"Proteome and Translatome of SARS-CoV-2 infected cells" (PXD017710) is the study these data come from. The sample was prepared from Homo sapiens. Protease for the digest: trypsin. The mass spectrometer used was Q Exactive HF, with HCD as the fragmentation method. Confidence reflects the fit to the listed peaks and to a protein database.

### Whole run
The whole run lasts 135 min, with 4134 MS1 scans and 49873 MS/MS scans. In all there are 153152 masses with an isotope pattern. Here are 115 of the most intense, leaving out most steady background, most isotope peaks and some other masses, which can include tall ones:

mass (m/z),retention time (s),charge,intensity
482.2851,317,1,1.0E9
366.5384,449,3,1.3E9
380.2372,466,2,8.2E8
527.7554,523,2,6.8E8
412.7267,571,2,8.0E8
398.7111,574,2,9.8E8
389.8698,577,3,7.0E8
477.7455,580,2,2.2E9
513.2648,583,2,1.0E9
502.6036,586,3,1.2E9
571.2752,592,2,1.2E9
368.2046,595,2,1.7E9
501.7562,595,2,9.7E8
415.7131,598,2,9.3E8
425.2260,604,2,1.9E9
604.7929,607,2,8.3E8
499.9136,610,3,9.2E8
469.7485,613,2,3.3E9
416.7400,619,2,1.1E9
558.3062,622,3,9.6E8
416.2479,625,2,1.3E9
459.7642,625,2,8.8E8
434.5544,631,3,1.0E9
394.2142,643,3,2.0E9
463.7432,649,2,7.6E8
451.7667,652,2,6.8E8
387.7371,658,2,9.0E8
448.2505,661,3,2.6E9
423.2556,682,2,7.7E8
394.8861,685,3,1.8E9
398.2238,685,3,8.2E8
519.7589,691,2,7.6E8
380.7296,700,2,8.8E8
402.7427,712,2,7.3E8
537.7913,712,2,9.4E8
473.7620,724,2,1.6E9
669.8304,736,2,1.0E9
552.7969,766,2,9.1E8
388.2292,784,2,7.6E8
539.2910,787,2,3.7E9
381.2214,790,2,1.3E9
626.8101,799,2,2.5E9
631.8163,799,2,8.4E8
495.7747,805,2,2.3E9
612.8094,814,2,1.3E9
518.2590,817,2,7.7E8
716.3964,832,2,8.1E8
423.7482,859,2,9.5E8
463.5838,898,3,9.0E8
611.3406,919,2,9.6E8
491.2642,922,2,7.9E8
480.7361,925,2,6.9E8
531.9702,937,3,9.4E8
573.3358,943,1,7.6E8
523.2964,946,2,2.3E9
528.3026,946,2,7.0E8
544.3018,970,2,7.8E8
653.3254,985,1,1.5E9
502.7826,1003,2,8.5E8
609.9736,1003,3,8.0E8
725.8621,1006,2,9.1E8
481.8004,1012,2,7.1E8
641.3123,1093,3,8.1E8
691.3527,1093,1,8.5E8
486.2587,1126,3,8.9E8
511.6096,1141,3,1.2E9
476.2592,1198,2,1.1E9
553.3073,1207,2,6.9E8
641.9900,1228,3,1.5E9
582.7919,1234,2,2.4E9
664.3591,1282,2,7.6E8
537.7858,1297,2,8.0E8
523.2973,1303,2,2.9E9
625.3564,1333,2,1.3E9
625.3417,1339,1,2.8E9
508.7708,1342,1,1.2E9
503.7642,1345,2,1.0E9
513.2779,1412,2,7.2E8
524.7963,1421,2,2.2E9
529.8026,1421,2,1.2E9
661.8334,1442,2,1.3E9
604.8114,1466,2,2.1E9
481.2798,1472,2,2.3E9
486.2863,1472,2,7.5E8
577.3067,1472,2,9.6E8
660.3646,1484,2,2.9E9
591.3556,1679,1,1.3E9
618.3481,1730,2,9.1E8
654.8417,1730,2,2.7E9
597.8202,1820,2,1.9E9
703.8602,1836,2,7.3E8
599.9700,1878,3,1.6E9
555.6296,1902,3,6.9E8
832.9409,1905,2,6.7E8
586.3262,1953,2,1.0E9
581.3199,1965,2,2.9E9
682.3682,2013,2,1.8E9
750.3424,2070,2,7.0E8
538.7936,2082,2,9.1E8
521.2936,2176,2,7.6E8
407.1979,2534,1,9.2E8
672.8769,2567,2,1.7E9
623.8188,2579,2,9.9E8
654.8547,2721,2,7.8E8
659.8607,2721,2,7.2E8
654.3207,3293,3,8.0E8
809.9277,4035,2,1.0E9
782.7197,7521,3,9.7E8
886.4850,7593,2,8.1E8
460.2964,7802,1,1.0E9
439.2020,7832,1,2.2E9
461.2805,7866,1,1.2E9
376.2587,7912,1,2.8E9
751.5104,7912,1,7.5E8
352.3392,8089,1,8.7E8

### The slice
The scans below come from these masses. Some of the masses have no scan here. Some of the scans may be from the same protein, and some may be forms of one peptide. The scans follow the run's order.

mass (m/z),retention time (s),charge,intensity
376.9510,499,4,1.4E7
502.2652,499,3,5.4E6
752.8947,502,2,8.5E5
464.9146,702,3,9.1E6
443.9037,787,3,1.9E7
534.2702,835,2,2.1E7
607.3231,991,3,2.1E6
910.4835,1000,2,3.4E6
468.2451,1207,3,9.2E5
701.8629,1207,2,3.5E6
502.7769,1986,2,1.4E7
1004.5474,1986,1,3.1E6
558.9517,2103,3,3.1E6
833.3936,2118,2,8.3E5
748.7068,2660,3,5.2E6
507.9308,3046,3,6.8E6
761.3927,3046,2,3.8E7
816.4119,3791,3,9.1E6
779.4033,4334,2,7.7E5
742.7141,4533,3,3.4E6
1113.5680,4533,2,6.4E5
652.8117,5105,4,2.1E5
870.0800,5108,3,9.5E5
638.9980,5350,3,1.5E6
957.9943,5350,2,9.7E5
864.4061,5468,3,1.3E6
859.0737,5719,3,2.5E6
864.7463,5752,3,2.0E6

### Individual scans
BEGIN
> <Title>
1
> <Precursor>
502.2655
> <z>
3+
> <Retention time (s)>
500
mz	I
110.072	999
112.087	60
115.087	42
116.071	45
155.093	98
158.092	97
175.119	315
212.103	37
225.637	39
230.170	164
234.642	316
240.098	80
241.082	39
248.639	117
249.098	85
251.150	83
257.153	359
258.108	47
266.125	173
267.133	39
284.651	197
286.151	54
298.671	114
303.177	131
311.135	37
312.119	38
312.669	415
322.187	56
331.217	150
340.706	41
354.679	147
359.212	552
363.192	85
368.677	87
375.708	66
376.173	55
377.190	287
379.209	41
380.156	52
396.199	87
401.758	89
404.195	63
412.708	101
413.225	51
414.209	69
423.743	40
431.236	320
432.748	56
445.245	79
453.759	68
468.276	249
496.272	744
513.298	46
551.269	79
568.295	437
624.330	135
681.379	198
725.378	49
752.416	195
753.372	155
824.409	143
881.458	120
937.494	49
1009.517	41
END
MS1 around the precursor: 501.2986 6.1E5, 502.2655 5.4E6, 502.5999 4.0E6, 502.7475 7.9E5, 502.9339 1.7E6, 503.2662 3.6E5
Rank 1: [TMT6plex]-EHQEALHQQR - 99%
From: Golgi integral membrane protein 4 (GOLIM4, O00461)
Fragment assignments:
175.119	y(1)
303.177	y(2)
431.236	y(3)
568.295	y(4)
284.651	y(4)++
681.379	y(5)
752.416	y(6)
881.458	y(7)
1009.517	y(8)
359.212	b(1)
496.272	b(2)
248.639	b(2)++
624.330	b(3)
312.669	b(3)++
753.372	b(4)
377.190	b(4)++
824.409	b(5)
412.708	b(5)++
937.494	b(6)
158.092	y(1)-NH3
286.151	y(2)-NH3
413.225	y(3)-H2O
414.209	y(3)-NH3
551.269	y(4)-NH3
368.677	b(4)-NH3++
404.195	b(5)-NH3++
331.217	a(1)
468.276	a(2)
725.378	a(4)
240.098	int QE-H2O
251.150	int LH
258.108	int QE
266.125	int HQ
322.187	int ALH
379.209	int LHQ
110.072	H immonium
112.087	R-NH3 immonium
230.170	whole tag

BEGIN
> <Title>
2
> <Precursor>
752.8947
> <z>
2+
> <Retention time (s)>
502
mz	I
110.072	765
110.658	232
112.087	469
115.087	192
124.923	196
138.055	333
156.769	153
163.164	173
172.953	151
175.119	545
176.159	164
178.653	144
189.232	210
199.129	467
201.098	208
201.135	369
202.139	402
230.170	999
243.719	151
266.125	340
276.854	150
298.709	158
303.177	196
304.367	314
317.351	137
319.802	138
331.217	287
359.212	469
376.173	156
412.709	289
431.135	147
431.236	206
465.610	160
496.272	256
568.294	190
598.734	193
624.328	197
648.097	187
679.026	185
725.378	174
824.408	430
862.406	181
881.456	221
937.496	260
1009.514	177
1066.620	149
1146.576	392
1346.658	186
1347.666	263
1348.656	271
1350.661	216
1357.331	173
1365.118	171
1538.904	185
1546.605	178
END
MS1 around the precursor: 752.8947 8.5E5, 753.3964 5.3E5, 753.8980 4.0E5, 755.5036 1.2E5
Same neutral mass as scan 1, at another charge and at about the same time. Shared peaks include that scan's b(5)++, b(6), y(1), y(2), y(3), y(4), y(7) and y(8).
Rank 1: [TMT6plex]-EHQEALHQQR - 99%
From: Golgi integral membrane protein 4 (GOLIM4, O00461)
Fragment assignments:
175.119	y(1)
303.177	y(2)
431.236	y(3)
568.294	y(4)
881.456	y(7)
1009.514	y(8)
1146.576	y(9)
359.212	b(1)
496.272	b(2)
624.328	b(3)
824.408	b(5)
412.709	b(5)++
937.496	b(6)
331.217	a(1)
110.072	H immonium
112.087	R-NH3 immonium
230.170	whole tag

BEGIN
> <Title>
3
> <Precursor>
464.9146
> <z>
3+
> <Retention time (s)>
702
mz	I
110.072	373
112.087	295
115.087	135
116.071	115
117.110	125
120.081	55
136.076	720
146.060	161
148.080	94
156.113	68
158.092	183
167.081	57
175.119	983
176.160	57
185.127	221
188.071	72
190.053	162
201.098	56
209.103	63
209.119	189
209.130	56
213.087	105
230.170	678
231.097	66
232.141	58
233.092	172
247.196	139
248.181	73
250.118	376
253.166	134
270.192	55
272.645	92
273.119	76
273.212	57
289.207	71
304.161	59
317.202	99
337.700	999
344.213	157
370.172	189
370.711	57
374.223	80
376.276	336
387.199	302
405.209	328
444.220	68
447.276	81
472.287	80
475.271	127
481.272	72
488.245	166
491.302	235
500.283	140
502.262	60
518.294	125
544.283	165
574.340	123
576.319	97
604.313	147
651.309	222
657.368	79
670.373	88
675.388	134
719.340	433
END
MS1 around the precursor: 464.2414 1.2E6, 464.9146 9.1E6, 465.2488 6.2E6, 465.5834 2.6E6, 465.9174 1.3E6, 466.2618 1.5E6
Rank 1: [TMT6plex]-SGTEDLRTER - 99%
From: EH domain-binding protein 1 (EHBP1, Q8NDI1)
Fragment assignments:
175.119	y(1)
304.161	y(2)
405.209	y(3)
337.700	y(5)++
317.202	b(1)
374.223	b(2)
475.271	b(3)
604.313	b(4)
719.340	b(5)
158.092	y(1)-NH3
387.199	y(3)-H2O
544.283	y(4)-NH3
272.645	y(4)-NH3++
657.368	y(5)-NH3
289.207	a(1)
447.276	a(3)
576.319	a(4)
500.283	int LRTE
112.087	R-NH3 immonium
230.170	whole tag

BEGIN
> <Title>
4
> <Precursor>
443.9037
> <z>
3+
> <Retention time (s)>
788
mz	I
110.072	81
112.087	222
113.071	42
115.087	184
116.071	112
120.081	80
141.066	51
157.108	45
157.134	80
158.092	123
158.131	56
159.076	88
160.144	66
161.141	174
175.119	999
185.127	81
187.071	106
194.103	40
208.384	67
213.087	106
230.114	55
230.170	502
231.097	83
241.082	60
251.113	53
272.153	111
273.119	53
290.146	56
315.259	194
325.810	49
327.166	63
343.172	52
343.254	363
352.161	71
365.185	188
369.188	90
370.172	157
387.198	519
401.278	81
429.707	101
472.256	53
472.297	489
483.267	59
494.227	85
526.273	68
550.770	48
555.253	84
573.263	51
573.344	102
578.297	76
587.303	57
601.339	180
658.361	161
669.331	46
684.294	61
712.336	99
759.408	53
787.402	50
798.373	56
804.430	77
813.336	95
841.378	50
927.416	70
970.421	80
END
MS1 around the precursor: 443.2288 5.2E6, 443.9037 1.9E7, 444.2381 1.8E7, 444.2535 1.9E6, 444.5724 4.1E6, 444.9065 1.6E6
Rank 1: [TMT6plex]-IEEGERPDR - 99%
From: Helicase MOV-10 (MOV10, Q9HCE1)
Fragment assignments:
175.119	y(1)
290.146	y(2)
387.198	y(3)
194.103	y(3)++
272.153	y(4)++
365.185	y(6)++
429.707	y(7)++
494.227	y(8)++
343.254	b(1)
472.297	b(2)
601.339	b(3)
658.361	b(4)
787.402	b(5)
472.256	b(6)++
578.297	b(8)++
157.108	y(1)-H2O
158.092	y(1)-NH3
273.119	y(2)-NH3
369.188	y(3)-H2O
370.172	y(3)-NH3
526.273	y(4)-NH3
712.336	y(6)-NH3
841.378	y(7)-NH3
970.421	y(8)-NH3
315.259	a(1)
573.344	a(3)
759.408	a(5)
159.076	int EG-CO
187.071	int EG
213.087	int PD
343.172	int GER
112.087	R-NH3 immonium
230.170	whole tag

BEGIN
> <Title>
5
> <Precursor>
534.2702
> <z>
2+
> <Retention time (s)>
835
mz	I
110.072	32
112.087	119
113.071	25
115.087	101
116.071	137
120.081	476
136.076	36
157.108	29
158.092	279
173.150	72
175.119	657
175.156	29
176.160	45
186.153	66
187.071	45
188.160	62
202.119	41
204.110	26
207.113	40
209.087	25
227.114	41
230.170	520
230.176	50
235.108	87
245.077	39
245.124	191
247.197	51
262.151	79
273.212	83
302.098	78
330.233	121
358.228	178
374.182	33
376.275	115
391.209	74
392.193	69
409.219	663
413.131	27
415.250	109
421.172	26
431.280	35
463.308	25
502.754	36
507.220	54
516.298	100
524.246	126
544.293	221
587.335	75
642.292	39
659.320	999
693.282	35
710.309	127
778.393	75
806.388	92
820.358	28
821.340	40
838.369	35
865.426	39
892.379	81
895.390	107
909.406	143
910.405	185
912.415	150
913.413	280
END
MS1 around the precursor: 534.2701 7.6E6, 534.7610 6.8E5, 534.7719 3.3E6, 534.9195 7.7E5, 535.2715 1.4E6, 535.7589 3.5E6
Rank 1: [TMT6plex]-QGEDFSR - 99%
From: Golgi integral membrane protein 4 (GOLIM4, O00461)
Fragment assignments:
175.119	y(1)
262.151	y(2)
409.219	y(3)
524.246	y(4)
710.309	y(6)
358.228	b(1)
415.250	b(2)
544.293	b(3)
659.320	b(4)
806.388	b(5)
157.108	y(1)-H2O
158.092	y(1)-NH3
245.124	y(2)-NH3
391.209	y(3)-H2O
392.193	y(3)-NH3
507.220	y(4)-NH3
693.282	y(6)-NH3
642.292	b(4)-NH3
330.233	a(1)
516.298	a(3)
778.393	a(5)
187.071	int GE
207.113	int FS-CO
235.108	int FS
245.077	int ED
302.098	int GED
112.087	R-NH3 immonium
120.081	F immonium
230.170	whole tag

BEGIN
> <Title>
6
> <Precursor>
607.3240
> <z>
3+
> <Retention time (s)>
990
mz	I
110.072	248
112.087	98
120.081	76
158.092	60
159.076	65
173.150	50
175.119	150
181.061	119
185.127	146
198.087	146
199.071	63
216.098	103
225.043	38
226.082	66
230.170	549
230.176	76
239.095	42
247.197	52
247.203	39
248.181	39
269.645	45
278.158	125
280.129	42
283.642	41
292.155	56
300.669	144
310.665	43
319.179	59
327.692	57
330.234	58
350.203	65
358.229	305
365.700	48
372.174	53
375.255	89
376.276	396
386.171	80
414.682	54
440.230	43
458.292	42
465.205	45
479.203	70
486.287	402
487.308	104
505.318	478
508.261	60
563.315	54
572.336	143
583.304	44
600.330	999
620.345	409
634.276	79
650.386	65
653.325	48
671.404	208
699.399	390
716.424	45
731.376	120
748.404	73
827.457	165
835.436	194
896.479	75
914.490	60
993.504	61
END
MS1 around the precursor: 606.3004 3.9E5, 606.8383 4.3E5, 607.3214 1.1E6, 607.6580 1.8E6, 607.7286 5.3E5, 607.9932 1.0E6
Rank 1: [TMT6plex]-QQNVQSASQDEK[TMT6plex] - 99%
From: WASH complex subunit 4 (WASHC4, Q2M389)
Fragment assignments:
376.276	y(1)
505.318	y(2)
620.345	y(3)
748.404	y(4)
835.436	y(5)
993.504	y(7)
358.229	b(1)
486.287	b(2)
600.330	b(3)
699.399	b(4)
827.457	b(5)
914.490	b(6)
487.308	y(2)-H2O
731.376	y(4)-NH3
365.700	y(4)-H2O++
583.304	b(3)-NH3
896.479	b(6)-H2O
330.234	a(1)
458.292	a(2)
572.336	a(3)
671.404	a(4)
159.076	int SA
198.087	int QS-H2O
216.098	int QS
230.170	whole tag

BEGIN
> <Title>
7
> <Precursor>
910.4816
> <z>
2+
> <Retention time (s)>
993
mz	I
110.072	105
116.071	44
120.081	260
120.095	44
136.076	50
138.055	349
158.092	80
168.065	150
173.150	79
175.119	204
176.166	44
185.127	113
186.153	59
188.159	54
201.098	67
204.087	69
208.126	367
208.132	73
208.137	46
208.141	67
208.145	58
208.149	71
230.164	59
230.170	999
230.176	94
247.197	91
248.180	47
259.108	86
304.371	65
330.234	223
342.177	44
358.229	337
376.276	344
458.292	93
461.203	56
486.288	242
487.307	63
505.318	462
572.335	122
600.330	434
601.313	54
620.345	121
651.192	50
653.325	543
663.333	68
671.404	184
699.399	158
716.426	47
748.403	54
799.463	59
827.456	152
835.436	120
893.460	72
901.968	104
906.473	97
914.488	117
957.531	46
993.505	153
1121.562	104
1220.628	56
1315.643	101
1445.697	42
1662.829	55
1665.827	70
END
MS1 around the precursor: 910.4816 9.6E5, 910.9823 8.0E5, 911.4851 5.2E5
Same neutral mass as scan 6, at another charge and at about the same time. The peaks in common include that scan's b(5), b(6), y(1), y(2), y(3), y(4), y(5) and y(7).
Rank 1: [TMT6plex]-QQNVQSASQDEK[TMT6plex] - 99%
From: WASH complex subunit 4 (WASHC4, Q2M389)
Fragment assignments:
376.276	y(1)
505.318	y(2)
620.345	y(3)
748.403	y(4)
835.436	y(5)
906.473	y(6)
993.505	y(7)
1121.562	y(8)
1220.628	y(9)
358.229	b(1)
486.288	b(2)
600.330	b(3)
699.399	b(4)
827.456	b(5)
914.488	b(6)
1315.643	b(10)
487.307	y(2)-H2O
1445.697	y(11)-NH3
330.234	a(1)
458.292	a(2)
572.335	a(3)
671.404	a(4)
799.463	a(5)
901.968	parent-NH3++
342.177	int QNV
230.170	whole tag

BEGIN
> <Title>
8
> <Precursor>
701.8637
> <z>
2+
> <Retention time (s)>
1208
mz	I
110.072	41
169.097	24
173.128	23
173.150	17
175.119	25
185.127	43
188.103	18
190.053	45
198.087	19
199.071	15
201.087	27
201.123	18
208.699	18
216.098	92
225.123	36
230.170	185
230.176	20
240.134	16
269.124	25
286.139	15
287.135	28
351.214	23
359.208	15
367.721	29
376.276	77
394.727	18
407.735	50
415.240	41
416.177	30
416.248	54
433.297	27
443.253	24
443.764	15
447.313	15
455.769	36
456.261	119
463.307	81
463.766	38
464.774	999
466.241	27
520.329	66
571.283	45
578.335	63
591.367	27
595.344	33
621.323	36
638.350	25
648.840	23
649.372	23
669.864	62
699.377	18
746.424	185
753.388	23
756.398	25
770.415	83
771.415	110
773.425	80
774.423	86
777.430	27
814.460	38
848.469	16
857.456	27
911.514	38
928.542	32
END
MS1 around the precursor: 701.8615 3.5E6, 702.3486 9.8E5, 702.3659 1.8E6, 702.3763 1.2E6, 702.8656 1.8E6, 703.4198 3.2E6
Rank 1: [Acetyl]-M[Oxidation]VADPPRDSK[TMT6plex] - 98%
From: Neutral amino acid transporter B(0) (SLC1A5, Q15758)
Fragment assignments:
376.276	y(1)
463.307	y(2)
578.335	y(3)
416.248	y(5)++
928.542	y(6)
464.774	y(6)++
190.053	b(1)
814.460	y(5)-NH3
407.735	y(5)-NH3++
911.514	y(6)-NH3
455.769	y(6)-H2O++
456.261	y(6)-NH3++
225.123	b(2)-CH4SO
669.864	parent-CH4SO++
286.139	int VAD
351.214	int PPR
466.241	int DPPR
230.170	whole tag

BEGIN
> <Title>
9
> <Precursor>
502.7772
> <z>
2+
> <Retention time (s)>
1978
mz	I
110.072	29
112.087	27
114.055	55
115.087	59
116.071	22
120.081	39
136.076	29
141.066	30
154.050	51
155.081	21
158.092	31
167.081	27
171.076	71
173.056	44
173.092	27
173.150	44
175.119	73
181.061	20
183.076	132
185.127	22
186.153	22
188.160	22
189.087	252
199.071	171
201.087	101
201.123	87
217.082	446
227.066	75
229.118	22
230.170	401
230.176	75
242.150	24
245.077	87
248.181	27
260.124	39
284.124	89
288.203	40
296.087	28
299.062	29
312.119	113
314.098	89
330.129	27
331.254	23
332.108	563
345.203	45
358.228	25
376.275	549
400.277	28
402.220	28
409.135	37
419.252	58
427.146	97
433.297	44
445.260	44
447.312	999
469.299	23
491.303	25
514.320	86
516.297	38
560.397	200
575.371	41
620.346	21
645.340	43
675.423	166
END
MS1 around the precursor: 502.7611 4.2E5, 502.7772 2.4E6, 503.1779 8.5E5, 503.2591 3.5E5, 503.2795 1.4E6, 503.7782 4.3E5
Rank 1: [Acetyl]-ASEDIAK[TMT6plex] - 99%
From: Ran GTPase-activating protein 1 (RANGAP1, P46060)
Fragment assignments:
376.275	y(1)
447.312	y(2)
560.397	y(3)
675.423	y(4)
114.055	b(1)
201.087	b(2)
330.129	b(3)
183.076	b(2)-H2O
312.119	b(3)-H2O
427.146	b(4)-H2O
173.092	a(2)
314.098	int SED-H2O
332.108	int SED
230.170	whole tag

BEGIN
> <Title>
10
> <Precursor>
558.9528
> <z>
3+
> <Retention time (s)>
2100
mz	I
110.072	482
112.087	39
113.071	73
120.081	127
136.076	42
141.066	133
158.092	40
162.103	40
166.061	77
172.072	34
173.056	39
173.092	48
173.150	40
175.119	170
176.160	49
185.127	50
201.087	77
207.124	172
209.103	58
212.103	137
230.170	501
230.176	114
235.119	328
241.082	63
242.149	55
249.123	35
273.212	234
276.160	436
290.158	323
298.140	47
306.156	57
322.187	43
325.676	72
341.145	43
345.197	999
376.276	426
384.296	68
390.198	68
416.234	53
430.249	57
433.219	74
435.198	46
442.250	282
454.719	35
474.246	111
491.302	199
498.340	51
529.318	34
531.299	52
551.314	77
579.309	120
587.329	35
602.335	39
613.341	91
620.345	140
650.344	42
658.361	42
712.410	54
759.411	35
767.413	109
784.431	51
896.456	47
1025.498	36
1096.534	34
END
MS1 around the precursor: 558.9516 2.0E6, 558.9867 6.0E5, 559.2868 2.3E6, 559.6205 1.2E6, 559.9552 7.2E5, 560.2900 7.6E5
Rank 1: [TMT6plex]-DPHAEEFEDK[TMT6plex] - 99%
From: EH domain-binding protein 1 (EHBP1, Q8NDI1)
Fragment assignments:
376.276	y(1)
491.302	y(2)
620.345	y(3)
767.413	y(4)
896.456	y(5)
1025.498	y(6)
1096.534	y(7)
345.197	b(1)
442.250	b(2)
579.309	b(3)
290.158	b(3)++
650.344	b(4)
325.676	b(4)++
390.198	b(5)++
454.719	b(6)++
602.335	y(3)-H2O
551.314	a(3)
173.092	int AE-CO
201.087	int AE
207.124	int PH-CO
209.103	int HA
235.119	int PH
306.156	int PHA
435.198	int PHAE
110.072	H immonium
120.081	F immonium
230.170	whole tag

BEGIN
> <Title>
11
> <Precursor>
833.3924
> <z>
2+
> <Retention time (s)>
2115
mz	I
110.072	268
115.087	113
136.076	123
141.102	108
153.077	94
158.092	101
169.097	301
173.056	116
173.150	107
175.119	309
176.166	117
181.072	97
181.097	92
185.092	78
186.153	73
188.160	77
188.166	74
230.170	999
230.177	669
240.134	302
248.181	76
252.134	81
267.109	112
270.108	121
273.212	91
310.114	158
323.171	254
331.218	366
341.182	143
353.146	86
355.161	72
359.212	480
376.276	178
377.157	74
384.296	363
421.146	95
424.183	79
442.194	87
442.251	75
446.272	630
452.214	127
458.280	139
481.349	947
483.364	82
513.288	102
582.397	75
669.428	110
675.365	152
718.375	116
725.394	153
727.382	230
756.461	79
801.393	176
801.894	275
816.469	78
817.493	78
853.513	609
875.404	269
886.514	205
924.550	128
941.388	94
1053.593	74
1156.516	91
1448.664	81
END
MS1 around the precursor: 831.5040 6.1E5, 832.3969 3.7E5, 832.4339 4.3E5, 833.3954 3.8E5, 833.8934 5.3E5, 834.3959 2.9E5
Rank 1: [TMT6plex]-EM[Oxidation]AVDC[Carbamidomethyl]PGDLGTR - 45%
From: Protein PALS1 (PALS1, Q8N3R9), if the peptide is right
Fragment assignments:
175.119	y(1)
446.272	y(4)
875.404	y(8)
359.212	b(1)
158.092	y(1)-NH3
442.251	b(2)-CH4SO
513.288	b(3)-CH4SO
727.382	b(5)-CH4SO
1156.516	b(9)-CH4SO
331.218	a(1)
801.393	parent-CH4SO++
230.170	whole tag
801.894	parent-CH4SO++ M+1

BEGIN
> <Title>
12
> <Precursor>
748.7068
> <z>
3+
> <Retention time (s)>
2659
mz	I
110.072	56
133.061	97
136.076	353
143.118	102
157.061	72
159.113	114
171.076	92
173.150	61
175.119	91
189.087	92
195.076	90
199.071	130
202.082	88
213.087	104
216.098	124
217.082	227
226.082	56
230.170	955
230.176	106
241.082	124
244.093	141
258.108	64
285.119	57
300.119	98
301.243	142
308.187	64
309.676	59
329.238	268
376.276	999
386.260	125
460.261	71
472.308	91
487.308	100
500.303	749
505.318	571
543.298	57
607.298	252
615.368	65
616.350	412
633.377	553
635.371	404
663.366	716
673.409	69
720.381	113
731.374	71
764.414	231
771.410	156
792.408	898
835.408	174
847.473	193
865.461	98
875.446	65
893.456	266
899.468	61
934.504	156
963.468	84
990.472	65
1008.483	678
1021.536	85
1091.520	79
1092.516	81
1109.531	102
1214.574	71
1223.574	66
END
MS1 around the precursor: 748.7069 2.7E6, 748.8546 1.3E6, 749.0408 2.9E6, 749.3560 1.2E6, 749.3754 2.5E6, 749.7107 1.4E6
Rank 1: [TMT6plex]-VGNYETDTNSSVDQEK[TMT6plex] - 99%
From: EH domain-binding protein 1 (EHBP1, Q8NDI1)
Fragment assignments:
376.276	y(1)
505.318	y(2)
633.377	y(3)
847.473	y(5)
934.504	y(6)
1021.536	y(7)
329.238	b(1)
386.260	b(2)
500.303	b(3)
663.366	b(4)
792.408	b(5)
893.456	b(6)
1008.483	b(7)
1109.531	b(8)
1223.574	b(9)
487.308	y(2)-H2O
615.368	y(3)-H2O
616.350	y(3)-NH3
308.187	y(3)-H2O++
731.374	y(4)-NH3
875.446	b(6)-H2O
990.472	b(7)-H2O
1091.520	b(8)-H2O
301.243	a(1)
472.308	a(3)
635.371	a(4)
764.414	a(5)
865.461	a(6)
189.087	int TD-CO
199.071	int TD-H2O
202.082	int NS
216.098	int TN
217.082	int TD
244.093	int DQ
258.108	int QE
136.076	Y immonium
230.170	whole tag
1092.516	b(8)-H2O M+1

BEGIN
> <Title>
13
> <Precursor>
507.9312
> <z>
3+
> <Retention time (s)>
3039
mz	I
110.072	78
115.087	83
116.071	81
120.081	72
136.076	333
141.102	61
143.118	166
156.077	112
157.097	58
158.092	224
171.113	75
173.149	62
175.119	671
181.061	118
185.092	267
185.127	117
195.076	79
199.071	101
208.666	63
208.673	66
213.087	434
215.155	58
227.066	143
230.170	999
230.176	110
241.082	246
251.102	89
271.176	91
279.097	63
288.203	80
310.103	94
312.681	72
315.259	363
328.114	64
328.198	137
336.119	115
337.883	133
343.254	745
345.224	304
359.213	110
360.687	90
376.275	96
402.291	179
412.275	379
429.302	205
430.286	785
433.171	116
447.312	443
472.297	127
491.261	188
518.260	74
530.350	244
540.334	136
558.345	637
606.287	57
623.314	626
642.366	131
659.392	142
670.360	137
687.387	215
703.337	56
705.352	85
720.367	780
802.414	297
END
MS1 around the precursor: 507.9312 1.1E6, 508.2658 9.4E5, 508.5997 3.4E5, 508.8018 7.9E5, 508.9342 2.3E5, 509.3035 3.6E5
Rank 1: [TMT6plex]-LSQEDPDYGIR - 99%
From: Catalase (CAT, P04040)
Fragment assignments:
175.119	y(1)
288.203	y(2)
345.224	y(3)
623.314	y(5)
720.367	y(6)
360.687	y(6)++
343.254	b(1)
430.286	b(2)
558.345	b(3)
687.387	b(4)
802.414	b(5)
158.092	y(1)-NH3
271.176	y(2)-NH3
328.198	y(3)-NH3
491.261	y(4)-NH3
606.287	y(5)-NH3
703.337	y(6)-NH3
412.275	b(2)-H2O
540.334	b(3)-H2O
670.360	b(4)-NH3
315.259	a(1)
402.291	a(2)
530.350	a(3)
659.392	a(4)
143.118	int GI-CO
171.113	int GI
185.092	int DP-CO
213.087	int DP
251.102	int DY-CO
279.097	int DY
328.114	int DPD
336.119	int DYG
433.171	int PDYG
136.076	Y immonium
230.170	whole tag

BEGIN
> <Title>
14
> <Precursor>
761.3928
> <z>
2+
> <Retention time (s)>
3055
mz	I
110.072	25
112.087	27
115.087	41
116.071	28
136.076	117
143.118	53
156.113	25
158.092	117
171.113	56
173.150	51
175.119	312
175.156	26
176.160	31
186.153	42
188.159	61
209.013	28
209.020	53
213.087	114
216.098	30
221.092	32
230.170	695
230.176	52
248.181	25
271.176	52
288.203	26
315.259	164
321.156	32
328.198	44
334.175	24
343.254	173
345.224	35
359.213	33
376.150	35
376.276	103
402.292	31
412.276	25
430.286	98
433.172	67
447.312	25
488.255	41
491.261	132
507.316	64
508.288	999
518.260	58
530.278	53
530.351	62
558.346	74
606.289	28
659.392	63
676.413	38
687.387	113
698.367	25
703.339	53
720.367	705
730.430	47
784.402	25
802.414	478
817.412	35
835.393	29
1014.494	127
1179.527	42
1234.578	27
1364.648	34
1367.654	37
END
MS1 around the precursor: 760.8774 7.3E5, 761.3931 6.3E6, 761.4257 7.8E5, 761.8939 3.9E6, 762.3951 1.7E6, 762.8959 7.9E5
Same neutral mass as scan 13, at another charge and at about the same time. Shared peaks include scan 13's b(2), b(3), b(4), b(5), y(1), y(2), y(3) and y(6).
Rank 1: [TMT6plex]-LSQEDPDYGIR - 99%
From: Catalase (CAT, P04040)
Fragment assignments:
175.119	y(1)
288.203	y(2)
345.224	y(3)
508.288	y(4)
720.367	y(6)
835.393	y(7)
1179.527	y(10)
343.254	b(1)
430.286	b(2)
558.346	b(3)
687.387	b(4)
802.414	b(5)
1014.494	b(7)
1234.578	b(9)
158.092	y(1)-NH3
271.176	y(2)-NH3
328.198	y(3)-NH3
491.261	y(4)-NH3
606.289	y(5)-NH3
703.339	y(6)-NH3
412.276	b(2)-H2O
784.402	b(5)-H2O
315.259	a(1)
402.292	a(2)
530.351	a(3)
659.392	a(4)
143.118	int GI-CO
171.113	int GI
213.087	int DP
216.098	int SQ
221.092	int YG
334.175	int YGI
376.150	int PDY
433.172	int PDYG
112.087	R-NH3 immonium
136.076	Y immonium
230.170	whole tag

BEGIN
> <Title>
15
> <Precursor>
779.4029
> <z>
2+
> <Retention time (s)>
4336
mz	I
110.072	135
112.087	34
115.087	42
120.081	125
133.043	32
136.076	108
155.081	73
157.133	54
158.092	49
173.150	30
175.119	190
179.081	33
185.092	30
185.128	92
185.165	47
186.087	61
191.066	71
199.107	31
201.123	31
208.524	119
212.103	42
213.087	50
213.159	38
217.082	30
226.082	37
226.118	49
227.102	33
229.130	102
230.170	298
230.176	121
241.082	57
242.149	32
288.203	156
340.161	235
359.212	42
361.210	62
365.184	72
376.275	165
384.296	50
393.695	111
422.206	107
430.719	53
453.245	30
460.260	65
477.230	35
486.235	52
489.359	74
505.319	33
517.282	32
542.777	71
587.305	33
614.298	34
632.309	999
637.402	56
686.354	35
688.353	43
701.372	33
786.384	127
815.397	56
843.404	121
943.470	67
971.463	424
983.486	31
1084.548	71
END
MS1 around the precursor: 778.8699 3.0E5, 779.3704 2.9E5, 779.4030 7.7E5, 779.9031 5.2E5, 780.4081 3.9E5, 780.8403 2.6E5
Rank 1: [TMT6plex]-ETGDPGGQLVLAGD - 99%
From: Helicase MOV-10 (MOV10, Q9HCE1)
Fragment assignments:
191.066	y(2)
359.212	b(1)
460.260	b(2)
517.282	b(3)
632.309	b(4)
786.384	b(6)
843.404	b(7)
971.463	b(8)
1084.548	b(9)
614.298	b(4)-H2O
943.470	a(8)
212.103	int PGG
242.149	int LAG
340.161	int PGGQ
453.245	int PGGQL
230.170	whole tag

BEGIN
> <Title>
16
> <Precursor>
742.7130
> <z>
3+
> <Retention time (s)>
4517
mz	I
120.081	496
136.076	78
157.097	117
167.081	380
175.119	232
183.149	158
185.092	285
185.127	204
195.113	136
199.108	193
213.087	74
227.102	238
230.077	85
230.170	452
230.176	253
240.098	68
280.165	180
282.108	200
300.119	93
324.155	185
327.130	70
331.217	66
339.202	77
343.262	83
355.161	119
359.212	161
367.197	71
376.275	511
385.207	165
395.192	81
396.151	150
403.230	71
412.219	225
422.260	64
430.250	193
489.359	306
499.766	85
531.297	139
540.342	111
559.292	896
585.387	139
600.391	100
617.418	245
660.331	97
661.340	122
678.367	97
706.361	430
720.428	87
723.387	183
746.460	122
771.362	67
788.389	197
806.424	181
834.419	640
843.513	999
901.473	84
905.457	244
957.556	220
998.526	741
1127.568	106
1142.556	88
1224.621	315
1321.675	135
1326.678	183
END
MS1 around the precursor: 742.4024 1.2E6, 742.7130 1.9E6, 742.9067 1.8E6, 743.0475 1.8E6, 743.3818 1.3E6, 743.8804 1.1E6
Rank 1: [TMT6plex]-EAEFQAPPEPIQQEVER - 99%
From: Golgi integral membrane protein 4 (GOLIM4, O00461)
Fragment assignments:
175.119	y(1)
403.230	y(3)
660.331	y(5)
788.389	y(6)
901.473	y(7)
998.526	y(8)
499.766	y(8)++
1127.568	y(9)
1224.621	y(10)
1321.675	y(11)
661.340	y(11)++
359.212	b(1)
430.250	b(2)
559.292	b(3)
706.361	b(4)
834.419	b(5)
905.457	b(6)
771.362	y(6)-NH3
331.217	a(1)
531.297	a(3)
678.367	a(4)
806.424	a(5)
195.113	int PP
199.108	int PE-CO
227.102	int PE
324.155	int PPE
339.202	int PIQ
395.192	int APPE
120.081	F immonium
230.170	whole tag

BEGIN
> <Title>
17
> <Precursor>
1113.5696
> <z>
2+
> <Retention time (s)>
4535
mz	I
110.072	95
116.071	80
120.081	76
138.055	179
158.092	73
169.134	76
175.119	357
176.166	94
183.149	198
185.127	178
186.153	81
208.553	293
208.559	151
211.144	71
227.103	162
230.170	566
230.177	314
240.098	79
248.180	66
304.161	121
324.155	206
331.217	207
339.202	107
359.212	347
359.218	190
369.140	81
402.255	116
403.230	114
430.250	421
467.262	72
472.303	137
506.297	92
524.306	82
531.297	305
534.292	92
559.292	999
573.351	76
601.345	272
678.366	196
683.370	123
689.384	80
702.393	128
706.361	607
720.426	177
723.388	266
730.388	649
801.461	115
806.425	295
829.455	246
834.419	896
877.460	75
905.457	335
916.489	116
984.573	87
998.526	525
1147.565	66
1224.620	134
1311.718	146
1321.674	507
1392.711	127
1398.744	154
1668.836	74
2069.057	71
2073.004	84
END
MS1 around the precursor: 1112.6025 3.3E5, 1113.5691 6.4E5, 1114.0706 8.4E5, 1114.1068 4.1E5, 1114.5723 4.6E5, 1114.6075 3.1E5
Same neutral mass as scan 16, at another charge and at about the same time. Recurring here: that scan's b(4), b(5), b(6), y(1), y(3), y(8), y(10) and y(11).
Rank 1: [TMT6plex]-EAEFQAPPEPIQQEVER - 99%
From: Golgi integral membrane protein 4 (GOLIM4, O00461)
Fragment assignments:
175.119	y(1)
304.161	y(2)
403.230	y(3)
998.526	y(8)
1224.620	y(10)
1321.674	y(11)
1392.711	y(12)
359.212	b(1)
430.250	b(2)
559.292	b(3)
706.361	b(4)
834.419	b(5)
905.457	b(6)
158.092	y(1)-NH3
331.217	a(1)
402.255	a(2)
531.297	a(3)
678.366	a(4)
806.425	a(5)
877.460	a(6)
183.149	int PI-CO
211.144	int PI
227.103	int PE
324.155	int PPE
339.202	int PIQ
467.262	int PIQQ
534.292	int PPEPI
120.081	F immonium
230.170	whole tag

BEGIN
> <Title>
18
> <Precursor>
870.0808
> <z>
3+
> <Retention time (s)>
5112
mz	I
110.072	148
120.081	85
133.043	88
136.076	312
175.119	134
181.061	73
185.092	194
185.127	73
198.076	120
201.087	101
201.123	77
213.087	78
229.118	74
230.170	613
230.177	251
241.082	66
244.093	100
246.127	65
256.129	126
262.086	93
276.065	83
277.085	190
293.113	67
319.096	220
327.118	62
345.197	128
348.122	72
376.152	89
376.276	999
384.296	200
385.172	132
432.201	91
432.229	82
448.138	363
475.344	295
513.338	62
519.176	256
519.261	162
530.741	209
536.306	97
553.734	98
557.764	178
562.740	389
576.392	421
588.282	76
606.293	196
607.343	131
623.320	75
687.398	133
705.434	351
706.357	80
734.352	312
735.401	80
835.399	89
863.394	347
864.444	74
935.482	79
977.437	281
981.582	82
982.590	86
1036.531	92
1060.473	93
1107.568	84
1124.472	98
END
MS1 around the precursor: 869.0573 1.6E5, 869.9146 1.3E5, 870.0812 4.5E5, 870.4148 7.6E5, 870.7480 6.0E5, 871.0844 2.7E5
Rank 1: [TMT6plex]-DSSSQENM[Oxidation]VEDC[Carbamidomethyl]LYETVK[TMT6plex] - 99%
From: Phosphoprotein associated with glycosphingolipid-enriched microdomains 1 (PAG1, Q9NWQ8)
Fragment assignments:
376.276	y(1)
475.344	y(2)
576.392	y(3)
705.434	y(4)
981.582	y(6)
345.197	b(1)
432.229	b(2)
519.261	b(3)
606.293	b(4)
734.352	b(5)
863.394	b(6)
977.437	b(7)
1124.472	b(8)
588.282	b(4)-H2O
1060.473	b(8)-CH4SO
706.357	a(5)
835.399	a(6)
376.152	int M[Oxidation]VE
133.043	C(cam) immonium
136.076	Y immonium
230.170	whole tag
982.590	y(6) M+1

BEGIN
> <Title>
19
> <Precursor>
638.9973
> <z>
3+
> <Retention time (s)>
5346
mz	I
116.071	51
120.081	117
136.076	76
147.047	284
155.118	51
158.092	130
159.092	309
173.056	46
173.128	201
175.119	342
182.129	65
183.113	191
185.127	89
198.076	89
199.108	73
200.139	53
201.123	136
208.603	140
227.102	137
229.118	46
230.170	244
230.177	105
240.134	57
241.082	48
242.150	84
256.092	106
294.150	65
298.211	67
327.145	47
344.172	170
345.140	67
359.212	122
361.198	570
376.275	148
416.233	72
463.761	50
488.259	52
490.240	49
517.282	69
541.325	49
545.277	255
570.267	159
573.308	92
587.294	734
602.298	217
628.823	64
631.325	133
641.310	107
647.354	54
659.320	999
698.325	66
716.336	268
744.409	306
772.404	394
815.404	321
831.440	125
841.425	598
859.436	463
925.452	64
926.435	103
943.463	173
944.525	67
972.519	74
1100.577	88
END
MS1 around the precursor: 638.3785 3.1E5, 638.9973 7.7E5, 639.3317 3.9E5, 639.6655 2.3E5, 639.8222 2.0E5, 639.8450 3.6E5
Rank 1: [TMT6plex]-EGEGGLSLQVEPEWR - 99%
From: Helicase MOV-10 (MOV10, Q9HCE1)
Fragment assignments:
175.119	y(1)
361.198	y(2)
490.240	y(3)
587.294	y(4)
294.150	y(4)++
716.336	y(5)
815.404	y(6)
943.463	y(7)
359.212	b(1)
416.233	b(2)
545.277	b(3)
602.298	b(4)
659.320	b(5)
772.404	b(6)
859.436	b(7)
972.519	b(8)
1100.577	b(9)
158.092	y(1)-NH3
344.172	y(2)-NH3
570.267	y(4)-NH3
698.325	y(5)-H2O
925.452	y(7)-H2O
926.435	y(7)-NH3
641.310	b(5)-H2O
841.425	b(7)-H2O
517.282	a(3)
631.325	a(5)
744.409	a(6)
831.440	a(7)
944.525	a(8)
173.128	int LS-CO
183.113	int LS-H2O
199.108	int EP-CO
201.123	int LS
227.102	int EP
229.118	int VE
242.150	int LQ
159.092	W immonium
230.170	whole tag

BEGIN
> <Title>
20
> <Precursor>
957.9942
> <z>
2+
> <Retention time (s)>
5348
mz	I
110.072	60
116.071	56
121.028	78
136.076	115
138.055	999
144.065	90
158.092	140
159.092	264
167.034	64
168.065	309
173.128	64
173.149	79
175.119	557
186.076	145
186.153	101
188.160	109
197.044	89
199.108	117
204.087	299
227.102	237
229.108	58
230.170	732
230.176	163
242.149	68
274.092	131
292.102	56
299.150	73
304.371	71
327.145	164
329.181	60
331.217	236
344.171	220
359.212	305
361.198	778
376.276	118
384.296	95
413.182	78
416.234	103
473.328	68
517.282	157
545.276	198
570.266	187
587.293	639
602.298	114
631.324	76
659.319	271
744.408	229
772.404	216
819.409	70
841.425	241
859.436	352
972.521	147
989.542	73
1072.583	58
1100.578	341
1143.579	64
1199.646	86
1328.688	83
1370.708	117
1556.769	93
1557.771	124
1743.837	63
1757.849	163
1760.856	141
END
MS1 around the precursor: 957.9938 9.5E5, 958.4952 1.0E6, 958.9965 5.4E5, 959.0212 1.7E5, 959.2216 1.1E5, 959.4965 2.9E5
Same neutral mass as scan 19, in a different charge state and at about the same time. Recurring here: scan 19's b(5), b(6), b(7), b(8), b(9), y(1), y(2) and y(4).
Rank 1: [TMT6plex]-EGEGGLSLQVEPEWR - 99%
From: Helicase MOV-10 (MOV10, Q9HCE1)
Fragment assignments:
175.119	y(1)
361.198	y(2)
587.293	y(4)
1143.579	y(9)
1370.708	y(12)
1556.769	y(14)
359.212	b(1)
416.234	b(2)
545.276	b(3)
602.298	b(4)
659.319	b(5)
772.404	b(6)
859.436	b(7)
972.521	b(8)
1100.578	b(9)
1199.646	b(10)
1328.688	b(11)
158.092	y(1)-NH3
344.171	y(2)-NH3
570.266	y(4)-NH3
841.425	b(7)-H2O
331.217	a(1)
517.282	a(3)
631.324	a(5)
744.408	a(6)
1072.583	a(9)
199.108	int EP-CO
227.102	int EP
242.149	int LQ
329.181	int SLQ
413.182	int PEW
159.092	W immonium
230.170	whole tag
1557.771	y(14) M+1

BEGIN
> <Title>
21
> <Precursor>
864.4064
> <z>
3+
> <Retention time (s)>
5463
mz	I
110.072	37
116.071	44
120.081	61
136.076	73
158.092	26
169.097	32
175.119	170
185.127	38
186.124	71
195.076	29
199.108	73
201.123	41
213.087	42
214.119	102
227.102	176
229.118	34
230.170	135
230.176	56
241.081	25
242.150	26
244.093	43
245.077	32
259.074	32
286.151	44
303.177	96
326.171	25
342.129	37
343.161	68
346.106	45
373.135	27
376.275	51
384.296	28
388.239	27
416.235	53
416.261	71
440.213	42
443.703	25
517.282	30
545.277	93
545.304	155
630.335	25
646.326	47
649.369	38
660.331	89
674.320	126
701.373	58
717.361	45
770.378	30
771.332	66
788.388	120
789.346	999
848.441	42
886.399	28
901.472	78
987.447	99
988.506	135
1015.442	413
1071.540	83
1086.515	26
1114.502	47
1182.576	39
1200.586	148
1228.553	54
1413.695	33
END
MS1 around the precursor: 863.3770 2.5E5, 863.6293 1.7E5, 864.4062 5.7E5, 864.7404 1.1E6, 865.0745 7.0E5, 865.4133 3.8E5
Rank 1: [TMT6plex]-GEEEDPEVNVEM[Oxidation]SLQDEIQR - 99%
From: WD repeat-containing protein 3 (WDR3, Q9UNX4)
Fragment assignments:
175.119	y(1)
303.177	y(2)
416.261	y(3)
545.304	y(4)
660.331	y(5)
788.388	y(6)
901.472	y(7)
988.506	y(8)
416.235	b(2)
545.277	b(3)
674.320	b(4)
789.346	b(5)
886.399	b(6)
1015.442	b(7)
1114.502	b(8)
1228.553	b(9)
158.092	y(1)-NH3
286.151	y(2)-NH3
770.378	y(6)-H2O
1071.540	y(9)-CH4SO
1200.586	y(10)-CH4SO
1413.695	y(12)-CH4SO
771.332	b(5)-H2O
388.239	a(2)
517.282	a(3)
646.326	a(4)
987.447	a(7)
1086.515	a(8)
186.124	int VN-CO
199.108	int PE-CO
201.123	int SL
213.087	int DP
214.119	int VN
227.102	int PE
229.118	int EV
242.150	int LQ
244.093	int QD
245.077	int ED
326.171	int PEV
342.129	int EDP
343.161	int EVN
373.135	int QDE
440.213	int PEVN
230.170	whole tag

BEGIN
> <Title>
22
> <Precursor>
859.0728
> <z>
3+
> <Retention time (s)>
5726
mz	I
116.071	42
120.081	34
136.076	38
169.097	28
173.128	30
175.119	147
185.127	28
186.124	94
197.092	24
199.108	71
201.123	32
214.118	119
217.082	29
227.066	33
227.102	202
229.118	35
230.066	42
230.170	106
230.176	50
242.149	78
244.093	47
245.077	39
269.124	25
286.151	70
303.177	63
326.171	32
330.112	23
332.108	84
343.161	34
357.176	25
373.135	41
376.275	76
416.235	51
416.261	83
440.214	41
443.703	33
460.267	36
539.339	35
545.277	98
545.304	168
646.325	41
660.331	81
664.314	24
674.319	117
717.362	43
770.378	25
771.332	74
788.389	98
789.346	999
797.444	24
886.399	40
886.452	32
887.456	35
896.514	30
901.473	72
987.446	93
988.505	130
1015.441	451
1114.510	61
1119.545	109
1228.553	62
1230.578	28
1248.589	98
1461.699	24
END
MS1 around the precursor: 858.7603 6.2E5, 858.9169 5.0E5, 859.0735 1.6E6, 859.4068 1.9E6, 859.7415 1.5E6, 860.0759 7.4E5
Compared with scan 21, this peptide measures about 16.00 Da lighter. Recurring here: that scan's y(1), y(2), y(3), y(4), y(5), y(6), y(7) and y(8).
Rank 1: [TMT6plex]-GEEEDPEVNVEMSLQDEIQR - 99%
From: WD repeat-containing protein 3 (WDR3, Q9UNX4)
Fragment assignments:
175.119	y(1)
303.177	y(2)
416.261	y(3)
545.304	y(4)
660.331	y(5)
788.389	y(6)
901.473	y(7)
988.505	y(8)
1119.545	y(9)
1248.589	y(10)
1461.699	y(12)
416.235	b(2)
545.277	b(3)
674.319	b(4)
789.346	b(5)
886.399	b(6)
1015.441	b(7)
1114.510	b(8)
1228.553	b(9)
286.151	y(2)-NH3
770.378	y(6)-H2O
1230.578	y(10)-H2O
771.332	b(5)-H2O
646.325	a(4)
987.446	a(7)
173.128	int SL-CO
186.124	int VN-CO
199.108	int PE-CO
201.123	int SL
214.118	int VN
217.082	int ED-CO
227.066	int ED-H2O
227.102	int PE
229.118	int EV
242.149	int LQ
244.093	int QD
245.077	int ED
326.171	int PEV
343.161	int EVN
357.176	int LQD
373.135	int QDE
440.214	int PEVN
230.170	whole tag

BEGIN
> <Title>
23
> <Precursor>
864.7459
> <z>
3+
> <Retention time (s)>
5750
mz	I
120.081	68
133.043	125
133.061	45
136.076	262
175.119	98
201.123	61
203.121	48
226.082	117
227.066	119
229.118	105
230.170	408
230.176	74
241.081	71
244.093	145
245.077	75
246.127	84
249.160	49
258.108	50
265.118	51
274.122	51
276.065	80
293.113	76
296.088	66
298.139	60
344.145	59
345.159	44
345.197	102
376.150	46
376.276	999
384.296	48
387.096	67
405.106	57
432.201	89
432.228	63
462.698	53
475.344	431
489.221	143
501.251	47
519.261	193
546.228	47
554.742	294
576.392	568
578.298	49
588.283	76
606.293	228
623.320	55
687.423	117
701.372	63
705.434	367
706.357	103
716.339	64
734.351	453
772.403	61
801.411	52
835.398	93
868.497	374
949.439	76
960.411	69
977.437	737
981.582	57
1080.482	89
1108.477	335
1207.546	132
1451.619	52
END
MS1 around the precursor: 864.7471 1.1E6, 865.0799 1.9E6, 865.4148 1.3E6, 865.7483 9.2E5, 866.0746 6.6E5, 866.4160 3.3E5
Against scan 18, the neutral mass is about 16.00 Da lighter. Recurring here: scan 18's b(4), b(5), b(7), y(1), y(2), y(3), y(4) and y(6). Shifted by that mass: that scan's b(8) to 1108.477.
Rank 1: [TMT6plex]-DSSSQENMVEDC[Carbamidomethyl]LYETVK[TMT6plex] - 99%
From: Phosphoprotein associated with glycosphingolipid-enriched microdomains 1 (PAG1, Q9NWQ8)
Fragment assignments:
376.276	y(1)
475.344	y(2)
576.392	y(3)
705.434	y(4)
868.497	y(5)
981.582	y(6)
345.197	b(1)
432.228	b(2)
519.261	b(3)
606.293	b(4)
734.351	b(5)
977.437	b(7)
1108.477	b(8)
1207.546	b(9)
1451.619	b(11)
687.423	y(4)-H2O
501.251	b(3)-H2O
588.283	b(4)-H2O
716.339	b(5)-H2O
960.411	b(7)-NH3
578.298	a(4)
706.357	a(5)
949.439	a(7)
1080.482	a(8)
201.123	int TV
226.082	int EN-H2O
227.066	int ED-H2O
229.118	int VE
244.093	int EN
245.077	int ED
246.127	int C[Carbamidomethyl]L-CO
258.108	int QE
265.118	int YE-CO
274.122	int C[Carbamidomethyl]L
276.065	int DC[Carbamidomethyl]
293.113	int YE
344.145	int VED
345.159	int NMV
387.096	int EDC[Carbamidomethyl]-H2O
405.106	int EDC[Carbamidomethyl]
133.043	C(cam) immonium
136.076	Y immonium
230.170	whole tag

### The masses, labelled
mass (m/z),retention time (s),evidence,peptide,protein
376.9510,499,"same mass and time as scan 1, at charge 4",[TMT6plex]-EHQEALHQQR,GOLIM4
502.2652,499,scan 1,[TMT6plex]-EHQEALHQQR,GOLIM4
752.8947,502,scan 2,[TMT6plex]-EHQEALHQQR,GOLIM4
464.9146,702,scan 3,[TMT6plex]-SGTEDLRTER,EHBP1
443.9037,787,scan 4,[TMT6plex]-IEEGERPDR,MOV10
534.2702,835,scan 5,[TMT6plex]-QGEDFSR,GOLIM4
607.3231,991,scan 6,[TMT6plex]-QQNVQSASQDEK[TMT6plex],WASHC4
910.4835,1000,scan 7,[TMT6plex]-QQNVQSASQDEK[TMT6plex],WASHC4
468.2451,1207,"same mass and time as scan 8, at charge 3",[Acetyl]-M[Oxidation]VADPPRDSK[TMT6plex],SLC1A5
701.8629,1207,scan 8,[Acetyl]-M[Oxidation]VADPPRDSK[TMT6plex],SLC1A5
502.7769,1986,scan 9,[Acetyl]-ASEDIAK[TMT6plex],RANGAP1
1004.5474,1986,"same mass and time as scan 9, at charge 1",[Acetyl]-ASEDIAK[TMT6plex],RANGAP1
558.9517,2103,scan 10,[TMT6plex]-DPHAEEFEDK[TMT6plex],EHBP1
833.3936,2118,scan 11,[TMT6plex]-EM[Oxidation]AVDC[Carbamidomethyl]PGDLGTR (only a guess),"PALS1, if the peptide is right"
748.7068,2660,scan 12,[TMT6plex]-VGNYETDTNSSVDQEK[TMT6plex],EHBP1
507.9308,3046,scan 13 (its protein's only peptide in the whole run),[TMT6plex]-LSQEDPDYGIR,CAT (rests on one peptide)
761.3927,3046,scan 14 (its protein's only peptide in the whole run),[TMT6plex]-LSQEDPDYGIR,CAT (rests on one peptide)
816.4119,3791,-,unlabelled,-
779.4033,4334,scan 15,[TMT6plex]-ETGDPGGQLVLAGD,MOV10
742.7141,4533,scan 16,[TMT6plex]-EAEFQAPPEPIQQEVER,GOLIM4
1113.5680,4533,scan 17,[TMT6plex]-EAEFQAPPEPIQQEVER,GOLIM4
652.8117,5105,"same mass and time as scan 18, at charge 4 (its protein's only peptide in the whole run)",[TMT6plex]-DSSSQENM[Oxidation]VEDC[Carbamidomethyl]LYETVK[TMT6plex],PAG1 (rests on one peptide)
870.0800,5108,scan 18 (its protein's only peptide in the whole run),[TMT6plex]-DSSSQENM[Oxidation]VEDC[Carbamidomethyl]LYETVK[TMT6plex],PAG1 (rests on one peptide)
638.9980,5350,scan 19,[TMT6plex]-EGEGGLSLQVEPEWR,MOV10
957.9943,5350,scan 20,[TMT6plex]-EGEGGLSLQVEPEWR,MOV10
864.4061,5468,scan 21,[TMT6plex]-GEEEDPEVNVEM[Oxidation]SLQDEIQR,WDR3
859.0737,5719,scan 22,[TMT6plex]-GEEEDPEVNVEMSLQDEIQR,WDR3
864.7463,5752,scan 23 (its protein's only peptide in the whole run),[TMT6plex]-DSSSQENMVEDC[Carbamidomethyl]LYETVK[TMT6plex],PAG1 (rests on one peptide)

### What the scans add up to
- Scans 1, 2, 5, 16 and 17: 3 peptides of Golgi integral membrane protein 4 (GOLIM4, O00461). These scans cover residues 142-148, 311-327 and 429-438 of its 696 residues.
- Scans 3, 10 and 12: 3 peptides of EH domain-binding protein 1 (EHBP1, Q8NDI1). These scans cover residues 87-96, 568-583 and 983-992 of its 1231 residues.
- Scans 4, 15, 19 and 20: 3 peptides of Helicase MOV-10 (MOV10, Q9HCE1). These scans cover residues 271-279, 667-680 and 986-1000 of its 1003 residues.